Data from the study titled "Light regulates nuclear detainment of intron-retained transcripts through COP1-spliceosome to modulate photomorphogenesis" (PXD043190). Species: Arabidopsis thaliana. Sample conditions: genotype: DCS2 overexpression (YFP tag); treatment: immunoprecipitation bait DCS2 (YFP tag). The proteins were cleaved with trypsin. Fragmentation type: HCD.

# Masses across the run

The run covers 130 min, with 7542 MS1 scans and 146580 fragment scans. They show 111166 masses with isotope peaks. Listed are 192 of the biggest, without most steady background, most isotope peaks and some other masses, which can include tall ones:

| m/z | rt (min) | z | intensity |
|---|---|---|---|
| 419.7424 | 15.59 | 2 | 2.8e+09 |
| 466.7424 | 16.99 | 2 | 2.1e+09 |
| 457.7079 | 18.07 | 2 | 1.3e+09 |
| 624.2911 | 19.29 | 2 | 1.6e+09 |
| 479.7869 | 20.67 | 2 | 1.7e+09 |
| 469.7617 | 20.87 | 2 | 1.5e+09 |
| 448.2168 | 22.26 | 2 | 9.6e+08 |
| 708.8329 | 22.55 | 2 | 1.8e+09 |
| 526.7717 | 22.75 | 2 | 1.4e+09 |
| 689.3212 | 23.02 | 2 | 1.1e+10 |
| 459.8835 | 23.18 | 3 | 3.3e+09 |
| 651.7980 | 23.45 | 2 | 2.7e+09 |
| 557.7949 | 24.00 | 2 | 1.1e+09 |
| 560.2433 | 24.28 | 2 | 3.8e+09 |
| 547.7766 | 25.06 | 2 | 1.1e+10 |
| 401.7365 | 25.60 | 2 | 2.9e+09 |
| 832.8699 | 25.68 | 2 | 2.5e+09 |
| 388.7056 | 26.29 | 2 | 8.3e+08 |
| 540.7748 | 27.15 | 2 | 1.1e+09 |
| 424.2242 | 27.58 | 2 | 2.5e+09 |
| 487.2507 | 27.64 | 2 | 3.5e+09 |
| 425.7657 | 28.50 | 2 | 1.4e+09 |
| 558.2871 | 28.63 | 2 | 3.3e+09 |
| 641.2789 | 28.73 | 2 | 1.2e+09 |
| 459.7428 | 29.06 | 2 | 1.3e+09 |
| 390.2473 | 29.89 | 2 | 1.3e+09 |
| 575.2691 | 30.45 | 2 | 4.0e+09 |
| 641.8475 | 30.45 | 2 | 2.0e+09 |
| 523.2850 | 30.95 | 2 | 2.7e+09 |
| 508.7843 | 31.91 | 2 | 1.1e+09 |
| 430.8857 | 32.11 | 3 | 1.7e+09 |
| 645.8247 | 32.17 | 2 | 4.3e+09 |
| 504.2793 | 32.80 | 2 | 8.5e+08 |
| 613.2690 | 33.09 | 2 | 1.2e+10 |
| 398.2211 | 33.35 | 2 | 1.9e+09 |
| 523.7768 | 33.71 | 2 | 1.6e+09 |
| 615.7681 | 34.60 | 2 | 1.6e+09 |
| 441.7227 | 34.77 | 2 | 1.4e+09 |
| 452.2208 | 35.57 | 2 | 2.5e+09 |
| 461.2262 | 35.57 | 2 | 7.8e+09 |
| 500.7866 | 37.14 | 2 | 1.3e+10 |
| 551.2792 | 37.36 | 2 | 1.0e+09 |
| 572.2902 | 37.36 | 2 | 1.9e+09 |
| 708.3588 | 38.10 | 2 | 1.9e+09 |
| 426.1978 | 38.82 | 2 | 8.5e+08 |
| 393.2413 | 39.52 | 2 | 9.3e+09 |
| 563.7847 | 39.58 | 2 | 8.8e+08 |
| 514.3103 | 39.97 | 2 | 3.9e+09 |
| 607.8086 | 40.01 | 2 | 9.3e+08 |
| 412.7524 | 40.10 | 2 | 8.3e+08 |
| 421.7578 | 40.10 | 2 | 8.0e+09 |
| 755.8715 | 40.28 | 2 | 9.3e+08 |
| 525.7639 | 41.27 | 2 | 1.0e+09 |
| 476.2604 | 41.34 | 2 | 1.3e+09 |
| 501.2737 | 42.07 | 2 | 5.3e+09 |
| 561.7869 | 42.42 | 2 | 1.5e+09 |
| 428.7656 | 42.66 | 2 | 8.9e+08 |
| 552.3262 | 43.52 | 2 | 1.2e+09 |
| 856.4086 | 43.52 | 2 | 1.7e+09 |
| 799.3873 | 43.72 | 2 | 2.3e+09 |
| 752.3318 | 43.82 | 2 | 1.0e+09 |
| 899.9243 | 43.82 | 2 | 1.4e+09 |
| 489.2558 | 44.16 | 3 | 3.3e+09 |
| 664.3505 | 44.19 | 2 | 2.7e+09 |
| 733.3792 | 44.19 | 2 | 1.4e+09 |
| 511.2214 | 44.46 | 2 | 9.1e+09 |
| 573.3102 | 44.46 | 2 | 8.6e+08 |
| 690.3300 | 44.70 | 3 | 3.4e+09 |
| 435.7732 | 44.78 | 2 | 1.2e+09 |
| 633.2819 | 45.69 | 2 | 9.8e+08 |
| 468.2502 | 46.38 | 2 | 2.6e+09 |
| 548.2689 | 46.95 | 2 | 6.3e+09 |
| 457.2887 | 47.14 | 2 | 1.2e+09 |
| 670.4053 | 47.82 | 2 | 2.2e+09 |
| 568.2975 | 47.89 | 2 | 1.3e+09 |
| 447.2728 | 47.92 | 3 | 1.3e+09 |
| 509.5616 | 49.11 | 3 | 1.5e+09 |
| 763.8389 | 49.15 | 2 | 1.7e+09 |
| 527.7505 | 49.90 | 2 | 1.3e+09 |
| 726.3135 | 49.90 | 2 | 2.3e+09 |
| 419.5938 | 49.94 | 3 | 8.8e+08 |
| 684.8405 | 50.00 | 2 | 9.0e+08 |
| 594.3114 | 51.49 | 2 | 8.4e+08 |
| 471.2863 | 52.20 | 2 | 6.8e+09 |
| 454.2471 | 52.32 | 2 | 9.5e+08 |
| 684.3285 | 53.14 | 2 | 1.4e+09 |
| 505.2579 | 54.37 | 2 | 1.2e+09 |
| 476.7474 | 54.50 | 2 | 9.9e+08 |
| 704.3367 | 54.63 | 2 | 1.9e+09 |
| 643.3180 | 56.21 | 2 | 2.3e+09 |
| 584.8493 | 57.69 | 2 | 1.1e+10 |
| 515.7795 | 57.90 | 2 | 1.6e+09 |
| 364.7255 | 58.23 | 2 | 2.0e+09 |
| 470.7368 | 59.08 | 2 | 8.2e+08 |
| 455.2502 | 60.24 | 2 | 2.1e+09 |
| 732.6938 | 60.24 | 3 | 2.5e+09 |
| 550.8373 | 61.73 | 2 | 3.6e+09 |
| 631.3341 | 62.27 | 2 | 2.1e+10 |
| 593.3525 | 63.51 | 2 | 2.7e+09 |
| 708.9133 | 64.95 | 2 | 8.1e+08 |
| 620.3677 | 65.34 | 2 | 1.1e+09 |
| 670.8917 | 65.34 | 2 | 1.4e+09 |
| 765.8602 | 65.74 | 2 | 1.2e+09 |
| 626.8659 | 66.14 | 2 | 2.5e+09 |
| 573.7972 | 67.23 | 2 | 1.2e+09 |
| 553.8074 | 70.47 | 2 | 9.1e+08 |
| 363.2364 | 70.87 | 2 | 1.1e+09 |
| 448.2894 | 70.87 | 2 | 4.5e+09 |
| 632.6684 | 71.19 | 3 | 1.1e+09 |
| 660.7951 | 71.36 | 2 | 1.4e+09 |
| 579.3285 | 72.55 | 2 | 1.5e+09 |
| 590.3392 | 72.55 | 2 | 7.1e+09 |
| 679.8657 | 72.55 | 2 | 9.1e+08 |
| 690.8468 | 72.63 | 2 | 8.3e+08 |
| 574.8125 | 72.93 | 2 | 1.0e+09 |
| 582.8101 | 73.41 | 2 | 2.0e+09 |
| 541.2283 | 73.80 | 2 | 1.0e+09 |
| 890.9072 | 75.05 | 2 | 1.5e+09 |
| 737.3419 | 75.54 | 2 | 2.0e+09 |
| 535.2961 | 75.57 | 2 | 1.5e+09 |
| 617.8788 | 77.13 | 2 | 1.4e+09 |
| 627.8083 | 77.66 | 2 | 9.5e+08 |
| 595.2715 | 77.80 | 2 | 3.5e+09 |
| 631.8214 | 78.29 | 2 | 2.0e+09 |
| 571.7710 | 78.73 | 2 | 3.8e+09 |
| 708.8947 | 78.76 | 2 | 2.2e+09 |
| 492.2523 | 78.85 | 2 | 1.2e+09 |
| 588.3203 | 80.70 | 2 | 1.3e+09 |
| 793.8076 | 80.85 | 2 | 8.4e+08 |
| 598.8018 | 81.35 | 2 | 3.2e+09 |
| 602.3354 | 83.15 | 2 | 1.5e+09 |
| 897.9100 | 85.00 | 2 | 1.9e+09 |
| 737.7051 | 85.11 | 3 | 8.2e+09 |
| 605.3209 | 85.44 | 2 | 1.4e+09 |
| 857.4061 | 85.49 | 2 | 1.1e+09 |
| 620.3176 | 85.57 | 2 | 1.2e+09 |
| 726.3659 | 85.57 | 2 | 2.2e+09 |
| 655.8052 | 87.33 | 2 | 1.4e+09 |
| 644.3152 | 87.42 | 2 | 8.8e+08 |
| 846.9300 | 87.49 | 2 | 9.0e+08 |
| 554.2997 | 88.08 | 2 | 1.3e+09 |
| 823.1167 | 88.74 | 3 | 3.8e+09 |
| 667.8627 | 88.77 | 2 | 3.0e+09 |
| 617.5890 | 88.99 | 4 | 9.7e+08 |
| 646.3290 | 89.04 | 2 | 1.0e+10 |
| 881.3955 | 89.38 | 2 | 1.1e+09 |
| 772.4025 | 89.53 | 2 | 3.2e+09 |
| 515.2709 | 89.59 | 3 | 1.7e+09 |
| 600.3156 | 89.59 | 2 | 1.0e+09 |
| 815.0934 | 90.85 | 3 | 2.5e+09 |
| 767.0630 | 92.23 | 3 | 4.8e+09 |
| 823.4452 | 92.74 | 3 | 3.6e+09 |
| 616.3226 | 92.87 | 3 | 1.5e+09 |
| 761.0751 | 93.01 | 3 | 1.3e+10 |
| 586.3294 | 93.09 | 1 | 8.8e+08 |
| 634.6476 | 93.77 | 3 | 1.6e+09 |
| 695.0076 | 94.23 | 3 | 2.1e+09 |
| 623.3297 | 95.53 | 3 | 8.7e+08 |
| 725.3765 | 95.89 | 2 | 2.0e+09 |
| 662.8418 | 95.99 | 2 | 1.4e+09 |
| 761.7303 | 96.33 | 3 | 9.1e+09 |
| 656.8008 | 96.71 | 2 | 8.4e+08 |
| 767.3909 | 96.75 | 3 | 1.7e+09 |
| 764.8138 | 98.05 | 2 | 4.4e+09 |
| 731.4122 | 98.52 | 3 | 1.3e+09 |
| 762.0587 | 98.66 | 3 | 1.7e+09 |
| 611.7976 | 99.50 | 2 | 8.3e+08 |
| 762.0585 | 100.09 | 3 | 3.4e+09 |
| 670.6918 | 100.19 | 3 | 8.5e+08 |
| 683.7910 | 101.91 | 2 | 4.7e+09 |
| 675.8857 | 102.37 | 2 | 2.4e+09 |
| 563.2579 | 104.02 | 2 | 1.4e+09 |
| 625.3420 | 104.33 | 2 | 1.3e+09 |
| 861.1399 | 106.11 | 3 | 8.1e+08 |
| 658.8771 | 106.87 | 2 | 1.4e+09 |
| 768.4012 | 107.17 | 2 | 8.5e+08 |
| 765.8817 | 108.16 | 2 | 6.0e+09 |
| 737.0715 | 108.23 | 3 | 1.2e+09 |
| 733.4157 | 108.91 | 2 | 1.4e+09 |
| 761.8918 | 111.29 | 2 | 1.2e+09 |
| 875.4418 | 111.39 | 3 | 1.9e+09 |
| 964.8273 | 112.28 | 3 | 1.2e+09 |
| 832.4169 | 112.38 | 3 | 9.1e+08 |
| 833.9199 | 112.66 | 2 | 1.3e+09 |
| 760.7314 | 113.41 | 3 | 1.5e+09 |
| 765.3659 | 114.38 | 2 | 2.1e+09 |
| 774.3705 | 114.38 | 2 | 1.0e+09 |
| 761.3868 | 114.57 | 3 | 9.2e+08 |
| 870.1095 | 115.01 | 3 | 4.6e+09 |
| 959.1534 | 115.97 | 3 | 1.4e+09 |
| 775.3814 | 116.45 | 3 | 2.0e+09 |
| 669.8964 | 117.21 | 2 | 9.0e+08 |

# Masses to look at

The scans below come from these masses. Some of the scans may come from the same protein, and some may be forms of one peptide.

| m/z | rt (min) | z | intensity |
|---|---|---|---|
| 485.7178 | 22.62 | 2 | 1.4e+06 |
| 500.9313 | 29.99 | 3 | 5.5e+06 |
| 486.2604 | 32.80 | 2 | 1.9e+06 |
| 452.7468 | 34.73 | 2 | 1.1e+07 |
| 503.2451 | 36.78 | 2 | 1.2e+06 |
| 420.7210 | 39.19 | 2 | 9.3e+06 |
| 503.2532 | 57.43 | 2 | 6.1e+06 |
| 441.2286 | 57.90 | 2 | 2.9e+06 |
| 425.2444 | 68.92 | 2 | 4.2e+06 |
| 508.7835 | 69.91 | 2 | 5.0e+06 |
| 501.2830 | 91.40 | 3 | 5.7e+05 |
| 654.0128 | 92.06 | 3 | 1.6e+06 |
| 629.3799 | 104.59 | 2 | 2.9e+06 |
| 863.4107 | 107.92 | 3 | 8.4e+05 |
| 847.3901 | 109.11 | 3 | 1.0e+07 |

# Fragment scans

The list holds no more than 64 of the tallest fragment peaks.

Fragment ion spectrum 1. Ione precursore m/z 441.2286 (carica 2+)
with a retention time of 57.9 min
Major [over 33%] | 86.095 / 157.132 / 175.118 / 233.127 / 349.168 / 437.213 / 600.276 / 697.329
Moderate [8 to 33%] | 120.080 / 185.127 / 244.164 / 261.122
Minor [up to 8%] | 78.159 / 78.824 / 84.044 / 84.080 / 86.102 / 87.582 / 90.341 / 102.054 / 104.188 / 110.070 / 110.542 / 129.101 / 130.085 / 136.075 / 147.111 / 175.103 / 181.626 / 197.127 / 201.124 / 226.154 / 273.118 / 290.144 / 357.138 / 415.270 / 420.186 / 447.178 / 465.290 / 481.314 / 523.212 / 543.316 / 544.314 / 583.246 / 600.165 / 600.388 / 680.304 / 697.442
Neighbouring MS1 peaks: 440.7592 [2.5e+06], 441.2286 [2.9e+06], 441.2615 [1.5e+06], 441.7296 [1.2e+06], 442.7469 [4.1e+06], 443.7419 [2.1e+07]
Assigned peaks:
175.118 → y_1
290.144 → y_2
437.213 → y_3
600.276 → y_4
697.329 → y_5
349.168 → y_5^2
185.127 → b_2
273.118 → y_2-NH3
420.186 → y_3-NH3
583.246 → y_4-NH3
680.304 → y_5-NH3
157.132 → a_2
233.127 → internal PY-CO
261.122 → internal PY
86.095 → immonium L/I
120.080 → immonium F
136.075 → immonium Y
Sequence: ALPYFDR
Conf.: firm, 99%

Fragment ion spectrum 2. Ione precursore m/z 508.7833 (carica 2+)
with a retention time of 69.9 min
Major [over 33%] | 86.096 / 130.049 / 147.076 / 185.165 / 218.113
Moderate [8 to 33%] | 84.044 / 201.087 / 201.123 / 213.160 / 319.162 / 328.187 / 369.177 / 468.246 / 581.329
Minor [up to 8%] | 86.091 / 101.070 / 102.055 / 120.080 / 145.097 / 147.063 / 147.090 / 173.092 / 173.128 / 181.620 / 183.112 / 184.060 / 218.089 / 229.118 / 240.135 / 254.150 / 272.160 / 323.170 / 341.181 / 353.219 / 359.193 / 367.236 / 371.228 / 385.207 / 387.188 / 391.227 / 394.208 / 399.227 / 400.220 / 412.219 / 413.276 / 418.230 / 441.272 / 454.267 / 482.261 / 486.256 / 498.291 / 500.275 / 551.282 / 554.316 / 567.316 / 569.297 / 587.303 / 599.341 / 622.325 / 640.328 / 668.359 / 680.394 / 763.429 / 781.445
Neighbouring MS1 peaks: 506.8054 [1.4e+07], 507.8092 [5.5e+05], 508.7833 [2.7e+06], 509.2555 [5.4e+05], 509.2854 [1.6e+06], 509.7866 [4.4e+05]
Assigned peaks:
147.076 → y_1
218.113 → y_2
319.162 → y_3
418.230 → y_4
213.160 → b_2
328.187 → b_3
441.272 → b_4
498.291 → b_5
599.341 → b_6
130.049 → y_1-NH3
201.087 → y_2-NH3
400.220 → y_4-H2O
581.329 → b_6-H2O
680.394 → b_7-H2O
781.445 → b_8-H2O
185.165 → a_2
413.276 → a_4
500.275 → prec-NH3^2
145.097 → internal TA-CO
173.092 → internal TA
173.128 → internal TV-CO
183.112 → internal TV-H2O
201.123 → internal TV
229.118 → internal DI
254.150 → internal IGT-H2O
272.160 → internal IGT
359.193 → internal GTVT
371.228 → internal IGTV
385.207 → internal VDIG
387.188 → internal DIGT
84.044 → immonium Q-NH3
86.096 → immonium L/I
101.070 → immonium Q
Sequence: LVDIGTVTAQ
Conf.: firm, 99%

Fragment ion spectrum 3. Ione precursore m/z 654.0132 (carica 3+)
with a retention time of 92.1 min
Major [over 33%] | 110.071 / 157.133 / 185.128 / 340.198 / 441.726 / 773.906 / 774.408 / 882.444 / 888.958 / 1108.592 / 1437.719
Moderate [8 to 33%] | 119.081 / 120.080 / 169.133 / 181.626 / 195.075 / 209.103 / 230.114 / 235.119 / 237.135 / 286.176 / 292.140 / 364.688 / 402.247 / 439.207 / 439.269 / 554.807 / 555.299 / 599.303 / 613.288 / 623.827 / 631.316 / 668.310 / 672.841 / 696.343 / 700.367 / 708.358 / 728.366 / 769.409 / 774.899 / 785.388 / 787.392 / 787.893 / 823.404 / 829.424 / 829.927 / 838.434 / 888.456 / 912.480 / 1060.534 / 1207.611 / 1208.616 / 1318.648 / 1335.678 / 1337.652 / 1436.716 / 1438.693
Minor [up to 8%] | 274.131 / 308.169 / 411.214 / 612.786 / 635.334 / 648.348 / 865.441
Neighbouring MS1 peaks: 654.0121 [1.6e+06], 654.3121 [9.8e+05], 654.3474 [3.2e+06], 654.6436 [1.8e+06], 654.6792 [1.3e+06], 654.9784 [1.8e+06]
Assigned peaks:
340.198 → y_3
439.269 → y_4
912.480 → y_9
1108.592 → y_11
554.807 → y_11^2
700.367 → y_14^2
773.906 → y_15^2
888.456 → y_17^2
185.128 → b_2
286.176 → b_3
1337.652 → b_13
829.424 → y_16-NH3^2
696.343 → b_14-NH3^2
157.133 → a_2
648.348 → prec-NH3^3
209.103 → internal HA
230.114 → internal TQ
235.119 → internal PH
237.135 → internal VH
292.140 → internal GPH
308.169 → internal VHA
439.207 → internal FGPH
110.071 → immonium H
120.080 → immonium F
774.408 → y_15^2 M+1
829.927 → y_16-NH3^2 M+1
888.958 → y_17^2 M+1
Sequence: ALTQFGPHPVSSDALVHAL
Conf.: firm, 99%

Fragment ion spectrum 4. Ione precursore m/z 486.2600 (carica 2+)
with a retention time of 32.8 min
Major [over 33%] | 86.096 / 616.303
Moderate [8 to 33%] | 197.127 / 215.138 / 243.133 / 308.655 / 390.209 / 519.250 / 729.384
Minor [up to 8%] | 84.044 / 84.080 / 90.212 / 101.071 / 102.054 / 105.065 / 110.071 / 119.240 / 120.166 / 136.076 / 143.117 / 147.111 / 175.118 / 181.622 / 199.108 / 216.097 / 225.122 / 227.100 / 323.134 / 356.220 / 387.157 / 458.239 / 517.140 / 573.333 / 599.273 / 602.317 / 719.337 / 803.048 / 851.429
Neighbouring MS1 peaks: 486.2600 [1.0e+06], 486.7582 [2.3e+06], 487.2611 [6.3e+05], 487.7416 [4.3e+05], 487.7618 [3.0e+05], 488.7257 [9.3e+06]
Assigned peaks:
175.118 → y_1
390.209 → y_3
519.250 → y_4
616.303 → y_5
308.655 → y_5^2
729.384 → y_6
243.133 → b_2
356.220 → b_3
599.273 → y_5-NH3
225.122 → b_2-H2O
102.054 → a_1
215.138 → a_2
199.108 → internal PE-CO
216.097 → internal QS
227.100 → internal PE
84.044 → immonium E-H2O
86.096 → immonium L/I
101.071 → immonium Q
Sequence: ELIPEQSR
Conf.: firm, 99%

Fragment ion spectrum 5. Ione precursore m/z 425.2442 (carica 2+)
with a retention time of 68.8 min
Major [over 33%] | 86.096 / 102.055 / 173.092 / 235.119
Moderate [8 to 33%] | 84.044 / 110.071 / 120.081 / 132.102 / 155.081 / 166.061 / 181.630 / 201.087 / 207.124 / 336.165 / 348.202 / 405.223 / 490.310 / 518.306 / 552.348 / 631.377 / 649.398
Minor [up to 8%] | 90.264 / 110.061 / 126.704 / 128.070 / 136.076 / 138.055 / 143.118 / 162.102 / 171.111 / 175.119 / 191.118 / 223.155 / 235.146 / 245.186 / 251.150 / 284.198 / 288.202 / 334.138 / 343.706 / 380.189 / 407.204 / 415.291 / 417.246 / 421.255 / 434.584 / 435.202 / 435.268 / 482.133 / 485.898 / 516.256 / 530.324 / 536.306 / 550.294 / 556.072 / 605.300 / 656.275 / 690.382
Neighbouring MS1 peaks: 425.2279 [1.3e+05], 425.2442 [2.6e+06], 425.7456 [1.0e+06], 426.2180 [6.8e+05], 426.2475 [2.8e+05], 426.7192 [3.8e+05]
Assigned peaks:
132.102 → y_1
245.186 → y_2
415.291 → y_4
552.348 → y_5
649.398 → y_6
201.087 → b_2
435.202 → b_4
605.300 → b_6
284.198 → y_3-H2O
173.092 → a_2
407.204 → a_4
348.202 → internal PHI
405.223 → internal PHIG
421.255 → internal HIGL
518.306 → internal PHIGL
84.044 → immonium E-H2O
86.096 → immonium L/I
102.055 → immonium E
110.071 → immonium H
Sequence: AEPHIGLL
Conf.: good, 95%

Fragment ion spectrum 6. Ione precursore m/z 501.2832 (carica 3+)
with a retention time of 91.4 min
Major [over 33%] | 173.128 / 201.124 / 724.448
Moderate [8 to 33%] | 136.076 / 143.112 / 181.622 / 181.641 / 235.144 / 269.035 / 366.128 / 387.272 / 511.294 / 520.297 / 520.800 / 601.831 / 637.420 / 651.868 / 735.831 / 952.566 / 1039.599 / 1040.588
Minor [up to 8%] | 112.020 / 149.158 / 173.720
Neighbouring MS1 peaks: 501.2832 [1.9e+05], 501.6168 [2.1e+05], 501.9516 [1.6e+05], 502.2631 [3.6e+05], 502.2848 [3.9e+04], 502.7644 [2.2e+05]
Assigned peaks:
387.272 → y_3
637.420 → y_5
724.448 → y_6
952.566 → y_8
1039.599 → y_9
520.297 → y_9^2
601.831 → y_10^2
201.124 → b_2
511.294 → y_9-H2O^2
173.128 → a_2
366.128 → internal YSD
136.076 → immonium Y
Sequence: SLVYSDISHIVLR
Conf.: firm, 99%

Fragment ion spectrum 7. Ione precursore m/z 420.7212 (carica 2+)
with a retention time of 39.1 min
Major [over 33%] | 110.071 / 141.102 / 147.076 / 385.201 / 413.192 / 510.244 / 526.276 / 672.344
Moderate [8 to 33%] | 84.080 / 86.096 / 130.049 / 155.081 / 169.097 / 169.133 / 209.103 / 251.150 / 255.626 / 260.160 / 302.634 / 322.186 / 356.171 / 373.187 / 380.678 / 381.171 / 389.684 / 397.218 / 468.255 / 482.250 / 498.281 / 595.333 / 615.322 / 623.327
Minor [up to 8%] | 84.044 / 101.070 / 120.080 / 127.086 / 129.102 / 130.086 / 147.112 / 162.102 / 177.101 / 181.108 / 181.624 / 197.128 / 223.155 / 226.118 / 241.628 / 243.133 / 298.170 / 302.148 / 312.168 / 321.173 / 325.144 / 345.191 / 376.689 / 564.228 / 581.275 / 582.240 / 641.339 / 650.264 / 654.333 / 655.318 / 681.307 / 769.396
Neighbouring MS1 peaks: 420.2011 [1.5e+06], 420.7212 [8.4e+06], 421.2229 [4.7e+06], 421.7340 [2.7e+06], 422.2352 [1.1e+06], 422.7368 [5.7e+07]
Assigned peaks:
147.076 → y_1
260.160 → y_2
397.218 → y_3
468.255 → y_4
615.322 → y_5
672.344 → y_6
769.396 → y_7
385.201 → y_7^2
169.097 → b_2
226.118 → b_3
373.187 → b_4
581.275 → b_6
130.049 → y_1-NH3
243.133 → y_2-NH3
655.318 → y_6-NH3
376.689 → y_7-NH3^2
141.102 → a_2
345.191 → a_4
127.086 → internal PG-CO
155.081 → internal PG
181.108 → internal AH-CO
209.103 → internal AH
223.155 → internal HL-CO
251.150 → internal HL
302.148 → internal PGF
322.186 → internal AHL
356.171 → internal FAH
413.192 → internal GFAH
510.244 → internal PGFAH
623.327 → internal PGFAHL
84.044 → immonium Q-NH3
86.096 → immonium L/I
101.070 → immonium Q
110.071 → immonium H
120.080 → immonium F
Sequence: APGFAHLQ
Conf.: firm, 99%

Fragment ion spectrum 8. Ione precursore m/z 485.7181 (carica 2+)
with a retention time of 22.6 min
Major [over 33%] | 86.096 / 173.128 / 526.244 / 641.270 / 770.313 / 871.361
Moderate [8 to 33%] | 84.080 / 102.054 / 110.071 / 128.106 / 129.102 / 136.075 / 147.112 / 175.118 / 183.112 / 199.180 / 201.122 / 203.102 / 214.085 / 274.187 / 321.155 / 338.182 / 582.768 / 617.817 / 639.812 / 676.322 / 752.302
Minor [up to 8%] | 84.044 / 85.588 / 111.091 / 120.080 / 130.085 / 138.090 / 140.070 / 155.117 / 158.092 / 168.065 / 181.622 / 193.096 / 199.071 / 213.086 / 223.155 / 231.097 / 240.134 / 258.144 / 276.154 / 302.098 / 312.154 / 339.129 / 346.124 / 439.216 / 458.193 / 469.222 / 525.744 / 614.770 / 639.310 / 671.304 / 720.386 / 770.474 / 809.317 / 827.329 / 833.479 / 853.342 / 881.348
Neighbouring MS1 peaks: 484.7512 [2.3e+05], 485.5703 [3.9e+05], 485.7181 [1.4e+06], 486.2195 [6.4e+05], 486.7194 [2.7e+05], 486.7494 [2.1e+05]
Assigned peaks:
175.118 → y_1
338.182 → y_2
469.222 → y_3
526.244 → y_4
641.270 → y_5
770.313 → y_6
871.361 → y_7
201.122 → b_2
158.092 → y_1-NH3
321.155 → y_2-NH3
752.302 → y_6-H2O
853.342 → y_7-H2O
183.112 → b_2-H2O
312.154 → b_3-H2O
173.128 → a_2
203.102 → internal TE-CO
213.086 → internal TE-H2O
231.097 → internal TE
302.098 → internal EDG
346.124 → internal TED
84.044 → immonium E-H2O
102.054 → immonium E
136.075 → immonium Y
Sequence: VTEDGMYR
Conf.: firm, 99%

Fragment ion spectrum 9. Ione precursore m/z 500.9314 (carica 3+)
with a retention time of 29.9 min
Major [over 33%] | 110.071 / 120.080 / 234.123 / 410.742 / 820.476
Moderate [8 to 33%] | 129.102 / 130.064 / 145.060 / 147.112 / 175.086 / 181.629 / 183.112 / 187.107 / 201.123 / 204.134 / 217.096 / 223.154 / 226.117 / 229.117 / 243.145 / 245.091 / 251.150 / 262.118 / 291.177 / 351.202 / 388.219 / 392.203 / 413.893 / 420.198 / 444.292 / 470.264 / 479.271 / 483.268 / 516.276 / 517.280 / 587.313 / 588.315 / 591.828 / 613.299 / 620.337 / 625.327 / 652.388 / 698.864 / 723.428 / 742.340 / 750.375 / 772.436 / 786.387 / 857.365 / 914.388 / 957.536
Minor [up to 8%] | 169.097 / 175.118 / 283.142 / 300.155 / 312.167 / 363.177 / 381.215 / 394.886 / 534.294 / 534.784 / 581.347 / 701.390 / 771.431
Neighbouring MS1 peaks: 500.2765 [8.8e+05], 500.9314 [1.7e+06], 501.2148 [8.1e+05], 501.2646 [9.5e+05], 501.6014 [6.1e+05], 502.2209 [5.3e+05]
Assigned peaks:
175.118 → y_1
444.292 → y_4
581.347 → y_5
291.177 → y_5^2
652.388 → y_6
723.428 → y_7
820.476 → y_8
410.742 → y_8^2
957.536 → y_9
479.271 → y_9^2
591.828 → y_11^2
394.886 → y_11^3
620.337 → y_12^2
413.893 → y_12^3
262.118 → b_2
534.784 → y_10-NH3^2
245.091 → b_2-NH3
234.123 → a_2
169.097 → internal PA
226.117 → internal PQ
283.142 → internal GPQ
363.177 → internal PQH
420.198 → internal GPQH
110.071 → immonium H
120.080 → immonium F
Sequence: NFGPQHPAAHGVLR
Conf.: firm, 99%

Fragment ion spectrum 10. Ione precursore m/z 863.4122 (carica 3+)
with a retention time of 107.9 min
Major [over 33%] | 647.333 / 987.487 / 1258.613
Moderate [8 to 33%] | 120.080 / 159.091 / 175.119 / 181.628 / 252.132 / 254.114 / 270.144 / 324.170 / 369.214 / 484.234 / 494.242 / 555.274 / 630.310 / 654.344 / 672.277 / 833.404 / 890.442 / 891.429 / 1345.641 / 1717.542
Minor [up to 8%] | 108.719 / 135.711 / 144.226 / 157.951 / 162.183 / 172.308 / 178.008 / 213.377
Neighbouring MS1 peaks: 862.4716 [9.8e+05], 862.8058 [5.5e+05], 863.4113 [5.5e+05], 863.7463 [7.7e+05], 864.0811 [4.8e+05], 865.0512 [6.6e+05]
Assigned peaks:
175.119 → y_1
647.333 → y_5
324.170 → y_5^2
833.404 → y_6
890.442 → y_7
987.487 → y_8
494.242 → y_8^2
1258.613 → y_11
1345.641 → y_12
484.234 → b_5
555.274 → b_6
654.344 → b_7
630.310 → y_5-NH3
252.132 → internal PTA-H2O
270.144 → internal PTA
369.214 → internal PTAV
120.080 → immonium F
159.091 → immonium W
Sequence: IGDPTAVGQEQFSPSSPGWPPFMR
Conf.: good, 90%

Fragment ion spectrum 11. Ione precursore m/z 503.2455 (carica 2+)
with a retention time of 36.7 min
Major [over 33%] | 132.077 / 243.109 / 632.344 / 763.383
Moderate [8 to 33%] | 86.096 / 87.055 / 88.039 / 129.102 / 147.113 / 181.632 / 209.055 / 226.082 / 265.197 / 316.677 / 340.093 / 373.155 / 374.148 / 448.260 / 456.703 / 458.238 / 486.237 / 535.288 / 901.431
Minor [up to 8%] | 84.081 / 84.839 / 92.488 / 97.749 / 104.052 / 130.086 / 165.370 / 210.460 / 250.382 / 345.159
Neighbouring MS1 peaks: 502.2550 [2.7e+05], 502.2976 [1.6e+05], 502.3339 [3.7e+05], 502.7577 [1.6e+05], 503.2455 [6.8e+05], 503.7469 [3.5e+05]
Assigned peaks:
147.113 → y_1
448.260 → y_4
535.288 → y_5
632.344 → y_6
316.677 → y_6^2
763.383 → y_7
243.109 → b_2
374.148 → b_3
129.102 → y_1-H2O
130.086 → y_1-NH3
226.082 → b_2-NH3
87.055 → a_1
373.155 → internal MPSG
486.237 → internal PSGMI
84.081 → immonium K-NH3
86.096 → immonium L/I
104.052 → immonium M
Sequence: NQMPSGMIK
Conf.: firm, 99%

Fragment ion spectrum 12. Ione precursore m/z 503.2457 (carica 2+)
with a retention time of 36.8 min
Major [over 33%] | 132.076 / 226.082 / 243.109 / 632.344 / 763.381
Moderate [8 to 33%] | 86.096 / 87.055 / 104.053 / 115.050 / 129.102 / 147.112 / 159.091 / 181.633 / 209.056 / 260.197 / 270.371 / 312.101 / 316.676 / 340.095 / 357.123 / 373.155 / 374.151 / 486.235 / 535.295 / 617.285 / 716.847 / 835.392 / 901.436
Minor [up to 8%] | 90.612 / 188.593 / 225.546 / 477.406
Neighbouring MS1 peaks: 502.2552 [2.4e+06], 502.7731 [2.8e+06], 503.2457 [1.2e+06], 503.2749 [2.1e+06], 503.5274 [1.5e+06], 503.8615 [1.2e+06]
Same precursor as scan 11 and at about the same time. The peaks in common include scan 11's b_2, b_3, y_1, y_5, y_6, y_6^2 and y_7.
Assigned peaks:
147.112 → y_1
260.197 → y_2
535.295 → y_5
632.344 → y_6
316.676 → y_6^2
763.381 → y_7
243.109 → b_2
374.151 → b_3
129.102 → y_1-H2O
226.082 → b_2-NH3
357.123 → b_3-NH3
87.055 → a_1
373.155 → internal MPSG
486.235 → internal PSGMI
86.096 → immonium L/I
104.053 → immonium M
Sequence: NQMPSGMIK
Conf.: firm, 99%

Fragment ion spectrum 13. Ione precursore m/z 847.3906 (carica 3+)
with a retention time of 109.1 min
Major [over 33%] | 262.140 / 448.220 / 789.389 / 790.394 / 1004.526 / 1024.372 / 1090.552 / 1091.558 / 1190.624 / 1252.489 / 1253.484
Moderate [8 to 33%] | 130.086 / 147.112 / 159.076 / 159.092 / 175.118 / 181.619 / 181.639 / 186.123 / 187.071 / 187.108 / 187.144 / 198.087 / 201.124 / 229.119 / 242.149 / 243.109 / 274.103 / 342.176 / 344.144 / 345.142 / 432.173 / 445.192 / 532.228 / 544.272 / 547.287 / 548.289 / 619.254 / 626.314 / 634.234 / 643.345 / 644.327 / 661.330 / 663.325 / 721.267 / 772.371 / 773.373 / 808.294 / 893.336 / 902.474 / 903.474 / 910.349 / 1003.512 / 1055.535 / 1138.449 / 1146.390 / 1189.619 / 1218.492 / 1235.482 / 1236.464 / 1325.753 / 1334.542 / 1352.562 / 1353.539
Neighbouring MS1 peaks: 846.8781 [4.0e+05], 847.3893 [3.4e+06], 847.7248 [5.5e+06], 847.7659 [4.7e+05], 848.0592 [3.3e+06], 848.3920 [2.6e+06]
Assigned peaks:
147.112 → y_1
262.140 → y_2
448.220 → y_3
547.287 → y_4
661.330 → y_5
789.389 → y_6
902.474 → y_7
1003.512 → y_8
1090.552 → y_9
1189.619 → y_10
159.076 → b_2
345.142 → b_4
432.173 → b_5
634.234 → b_7
721.267 → b_8
808.294 → b_9
1024.372 → b_11
1252.489 → b_13
130.086 → y_1-NH3
772.371 → y_6-NH3
198.087 → b_3-H2O
187.071 → internal GE
187.108 → internal VS
201.124 → internal DL-CO
229.119 → internal DL
242.149 → internal IQ
243.109 → internal QN
274.103 → internal SGE
342.176 → internal QNV
344.144 → internal DLD
445.192 → internal TDLD
159.092 → immonium W
773.373 → y_6-NH3 M+1
903.474 → y_7 M+1
Sequence: ASGESSDSSTDLDVVSTIQNVWDK
Conf.: firm, 99%

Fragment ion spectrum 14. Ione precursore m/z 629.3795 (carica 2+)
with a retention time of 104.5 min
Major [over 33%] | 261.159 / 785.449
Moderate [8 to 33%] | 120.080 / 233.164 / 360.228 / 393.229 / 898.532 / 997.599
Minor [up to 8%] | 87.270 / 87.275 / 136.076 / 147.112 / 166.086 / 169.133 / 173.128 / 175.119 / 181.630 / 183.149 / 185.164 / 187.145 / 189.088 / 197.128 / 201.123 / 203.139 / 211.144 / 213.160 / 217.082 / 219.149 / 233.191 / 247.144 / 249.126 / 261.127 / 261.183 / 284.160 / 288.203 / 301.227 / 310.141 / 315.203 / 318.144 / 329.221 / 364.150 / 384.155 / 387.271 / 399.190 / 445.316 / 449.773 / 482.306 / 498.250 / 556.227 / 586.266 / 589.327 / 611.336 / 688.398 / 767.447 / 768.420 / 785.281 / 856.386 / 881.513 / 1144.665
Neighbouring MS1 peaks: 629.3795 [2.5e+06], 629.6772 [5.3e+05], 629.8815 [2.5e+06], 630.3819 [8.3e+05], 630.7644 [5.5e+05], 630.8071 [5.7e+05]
Assigned peaks:
175.119 → y_1
288.203 → y_2
387.271 → y_3
589.327 → y_5
688.398 → y_6
785.449 → y_7
393.229 → y_7^2
898.532 → y_8
449.773 → y_8^2
997.599 → y_9
1144.665 → y_10
261.159 → b_2
360.228 → b_3
767.447 → y_7-H2O
768.420 → y_7-NH3
881.513 → y_8-NH3
233.164 → a_2
169.133 → internal PV-CO
183.149 → internal LP-CO
185.164 → internal VL-CO
197.128 → internal PV
211.144 → internal LP
213.160 → internal VL
219.149 → internal FV-CO
247.144 → internal FV
284.160 → internal PVS
399.190 → internal PVSD
611.336 → internal PVSDVI
120.080 → immonium F
Sequence: IFVLPVSDVIR
Conf.: firm, 99%

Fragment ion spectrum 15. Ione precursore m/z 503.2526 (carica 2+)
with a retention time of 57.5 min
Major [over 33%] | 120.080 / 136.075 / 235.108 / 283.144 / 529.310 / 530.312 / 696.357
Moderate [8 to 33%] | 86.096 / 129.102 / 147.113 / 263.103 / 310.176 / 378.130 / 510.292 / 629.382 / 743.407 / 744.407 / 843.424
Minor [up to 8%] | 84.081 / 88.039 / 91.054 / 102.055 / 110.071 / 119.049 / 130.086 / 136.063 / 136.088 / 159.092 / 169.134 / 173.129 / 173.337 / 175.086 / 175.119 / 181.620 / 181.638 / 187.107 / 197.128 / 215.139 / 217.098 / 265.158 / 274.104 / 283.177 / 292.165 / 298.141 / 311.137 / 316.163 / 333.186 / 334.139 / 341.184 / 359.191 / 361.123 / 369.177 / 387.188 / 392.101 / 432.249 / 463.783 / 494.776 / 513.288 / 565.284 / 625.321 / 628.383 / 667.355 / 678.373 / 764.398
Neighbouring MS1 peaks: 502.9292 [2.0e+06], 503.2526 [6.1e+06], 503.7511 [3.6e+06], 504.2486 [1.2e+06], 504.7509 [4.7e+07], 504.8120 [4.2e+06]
Assigned peaks:
175.119 → y_1
333.186 → y_3
529.310 → y_5
265.158 → y_5^2
628.383 → y_6
743.407 → y_7
263.103 → b_2
378.130 → b_3
316.163 → y_3-NH3
88.039 → a_1
235.108 → a_2
120.080 → immonium F
Sequence: DFDVPVGTR
Conf.: firm, 99%

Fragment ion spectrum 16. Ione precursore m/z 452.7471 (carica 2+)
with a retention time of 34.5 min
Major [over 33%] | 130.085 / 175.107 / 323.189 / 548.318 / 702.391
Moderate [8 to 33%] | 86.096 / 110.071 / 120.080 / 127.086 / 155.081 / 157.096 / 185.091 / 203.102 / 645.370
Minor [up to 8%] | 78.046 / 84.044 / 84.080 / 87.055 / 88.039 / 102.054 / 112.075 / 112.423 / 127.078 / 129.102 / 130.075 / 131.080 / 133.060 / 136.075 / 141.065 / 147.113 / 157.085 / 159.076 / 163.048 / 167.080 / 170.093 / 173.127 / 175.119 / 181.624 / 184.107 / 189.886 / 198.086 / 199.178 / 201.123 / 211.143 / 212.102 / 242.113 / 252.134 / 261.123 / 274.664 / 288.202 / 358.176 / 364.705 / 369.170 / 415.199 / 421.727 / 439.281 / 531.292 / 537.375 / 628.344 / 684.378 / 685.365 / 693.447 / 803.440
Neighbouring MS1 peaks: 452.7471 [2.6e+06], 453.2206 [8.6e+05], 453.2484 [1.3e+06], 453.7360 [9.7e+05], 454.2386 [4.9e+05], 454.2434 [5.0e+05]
Assigned peaks:
175.119 → y_1
288.202 → y_2
548.318 → y_4
274.664 → y_4^2
645.370 → y_5
323.189 → y_5^2
702.391 → y_6
803.440 → y_7
203.102 → b_2
531.292 → y_4-NH3
628.344 → y_5-NH3
685.365 → y_6-NH3
185.091 → b_2-H2O
242.113 → b_3-H2O
175.107 → a_2
127.086 → internal GP-CO
131.080 → internal TG-CO
141.065 → internal TG-H2O
155.081 → internal GP
159.076 → internal TG
252.134 → internal GPP
261.123 → internal PY
358.176 → internal PPY
415.199 → internal GPPY
86.096 → immonium L/I
136.075 → immonium Y
Sequence: TTGPPYIR
Conf.: firm, 99%

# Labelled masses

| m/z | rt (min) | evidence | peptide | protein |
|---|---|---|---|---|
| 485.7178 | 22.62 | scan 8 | VTEDGMYR | SR1IP1 |
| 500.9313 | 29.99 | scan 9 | NFGPQHPAAHGVLR | NAD7 |
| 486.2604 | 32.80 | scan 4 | ELIPEQSR | SR1IP1 |
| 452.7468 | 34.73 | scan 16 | TTGPPYIR | TIC56 |
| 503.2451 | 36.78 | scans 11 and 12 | NQMPSGMIK | NAD7 |
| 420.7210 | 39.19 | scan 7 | APGFAHLQ | NAD7 |
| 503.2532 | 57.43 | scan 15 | DFDVPVGTR | NAD7 |
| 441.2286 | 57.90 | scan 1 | ALPYFDR | NAD7 |
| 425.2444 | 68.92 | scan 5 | AEPHIGLL | NAD7 |
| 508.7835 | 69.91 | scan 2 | LVDIGTVTAQ | NAD7 |
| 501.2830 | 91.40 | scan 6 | SLVYSDISHIVLR | Vacuolar membrane protease (Q0WVZ7) |
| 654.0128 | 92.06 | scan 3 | ALTQFGPHPVSSDALVHAL | Vacuolar membrane protease (Q0WVZ7) |
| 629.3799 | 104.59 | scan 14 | IFVLPVSDVIR | GLB1 |
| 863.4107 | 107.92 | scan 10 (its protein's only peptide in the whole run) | IGDPTAVGQEQFSPSSPGWPPFMR | FAD synthase (A0A5S9Y1A7) (rests on one peptide) |
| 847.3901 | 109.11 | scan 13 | ASGESSDSSTDLDVVSTIQNVWDK | CURT1C |

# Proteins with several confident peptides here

- Scans 1, 2, 5, 7, 9, 11, 12 and 15: 7 peptides of NADH dehydrogenase [ubiquinone] iron-sulfur protein 2 (NAD7, P93306). These scans cover residues 14-27, 40-47, 63-69, 203-212, 246-254, 280-288 and 357-364 of its 394 residues.
- Scans 3 and 6: 2 peptides of Vacuolar membrane protease (At5g20655, Q0WVZ7). These scans cover residues 92-110 and 153-165 of its 910 residues.
- Scans 4 and 8: 2 peptides of BTB/POZ domain-containing protein SR1IP1 (SR1IP1, Q66GP0). These scans cover residues 401-416 of its 604 residues.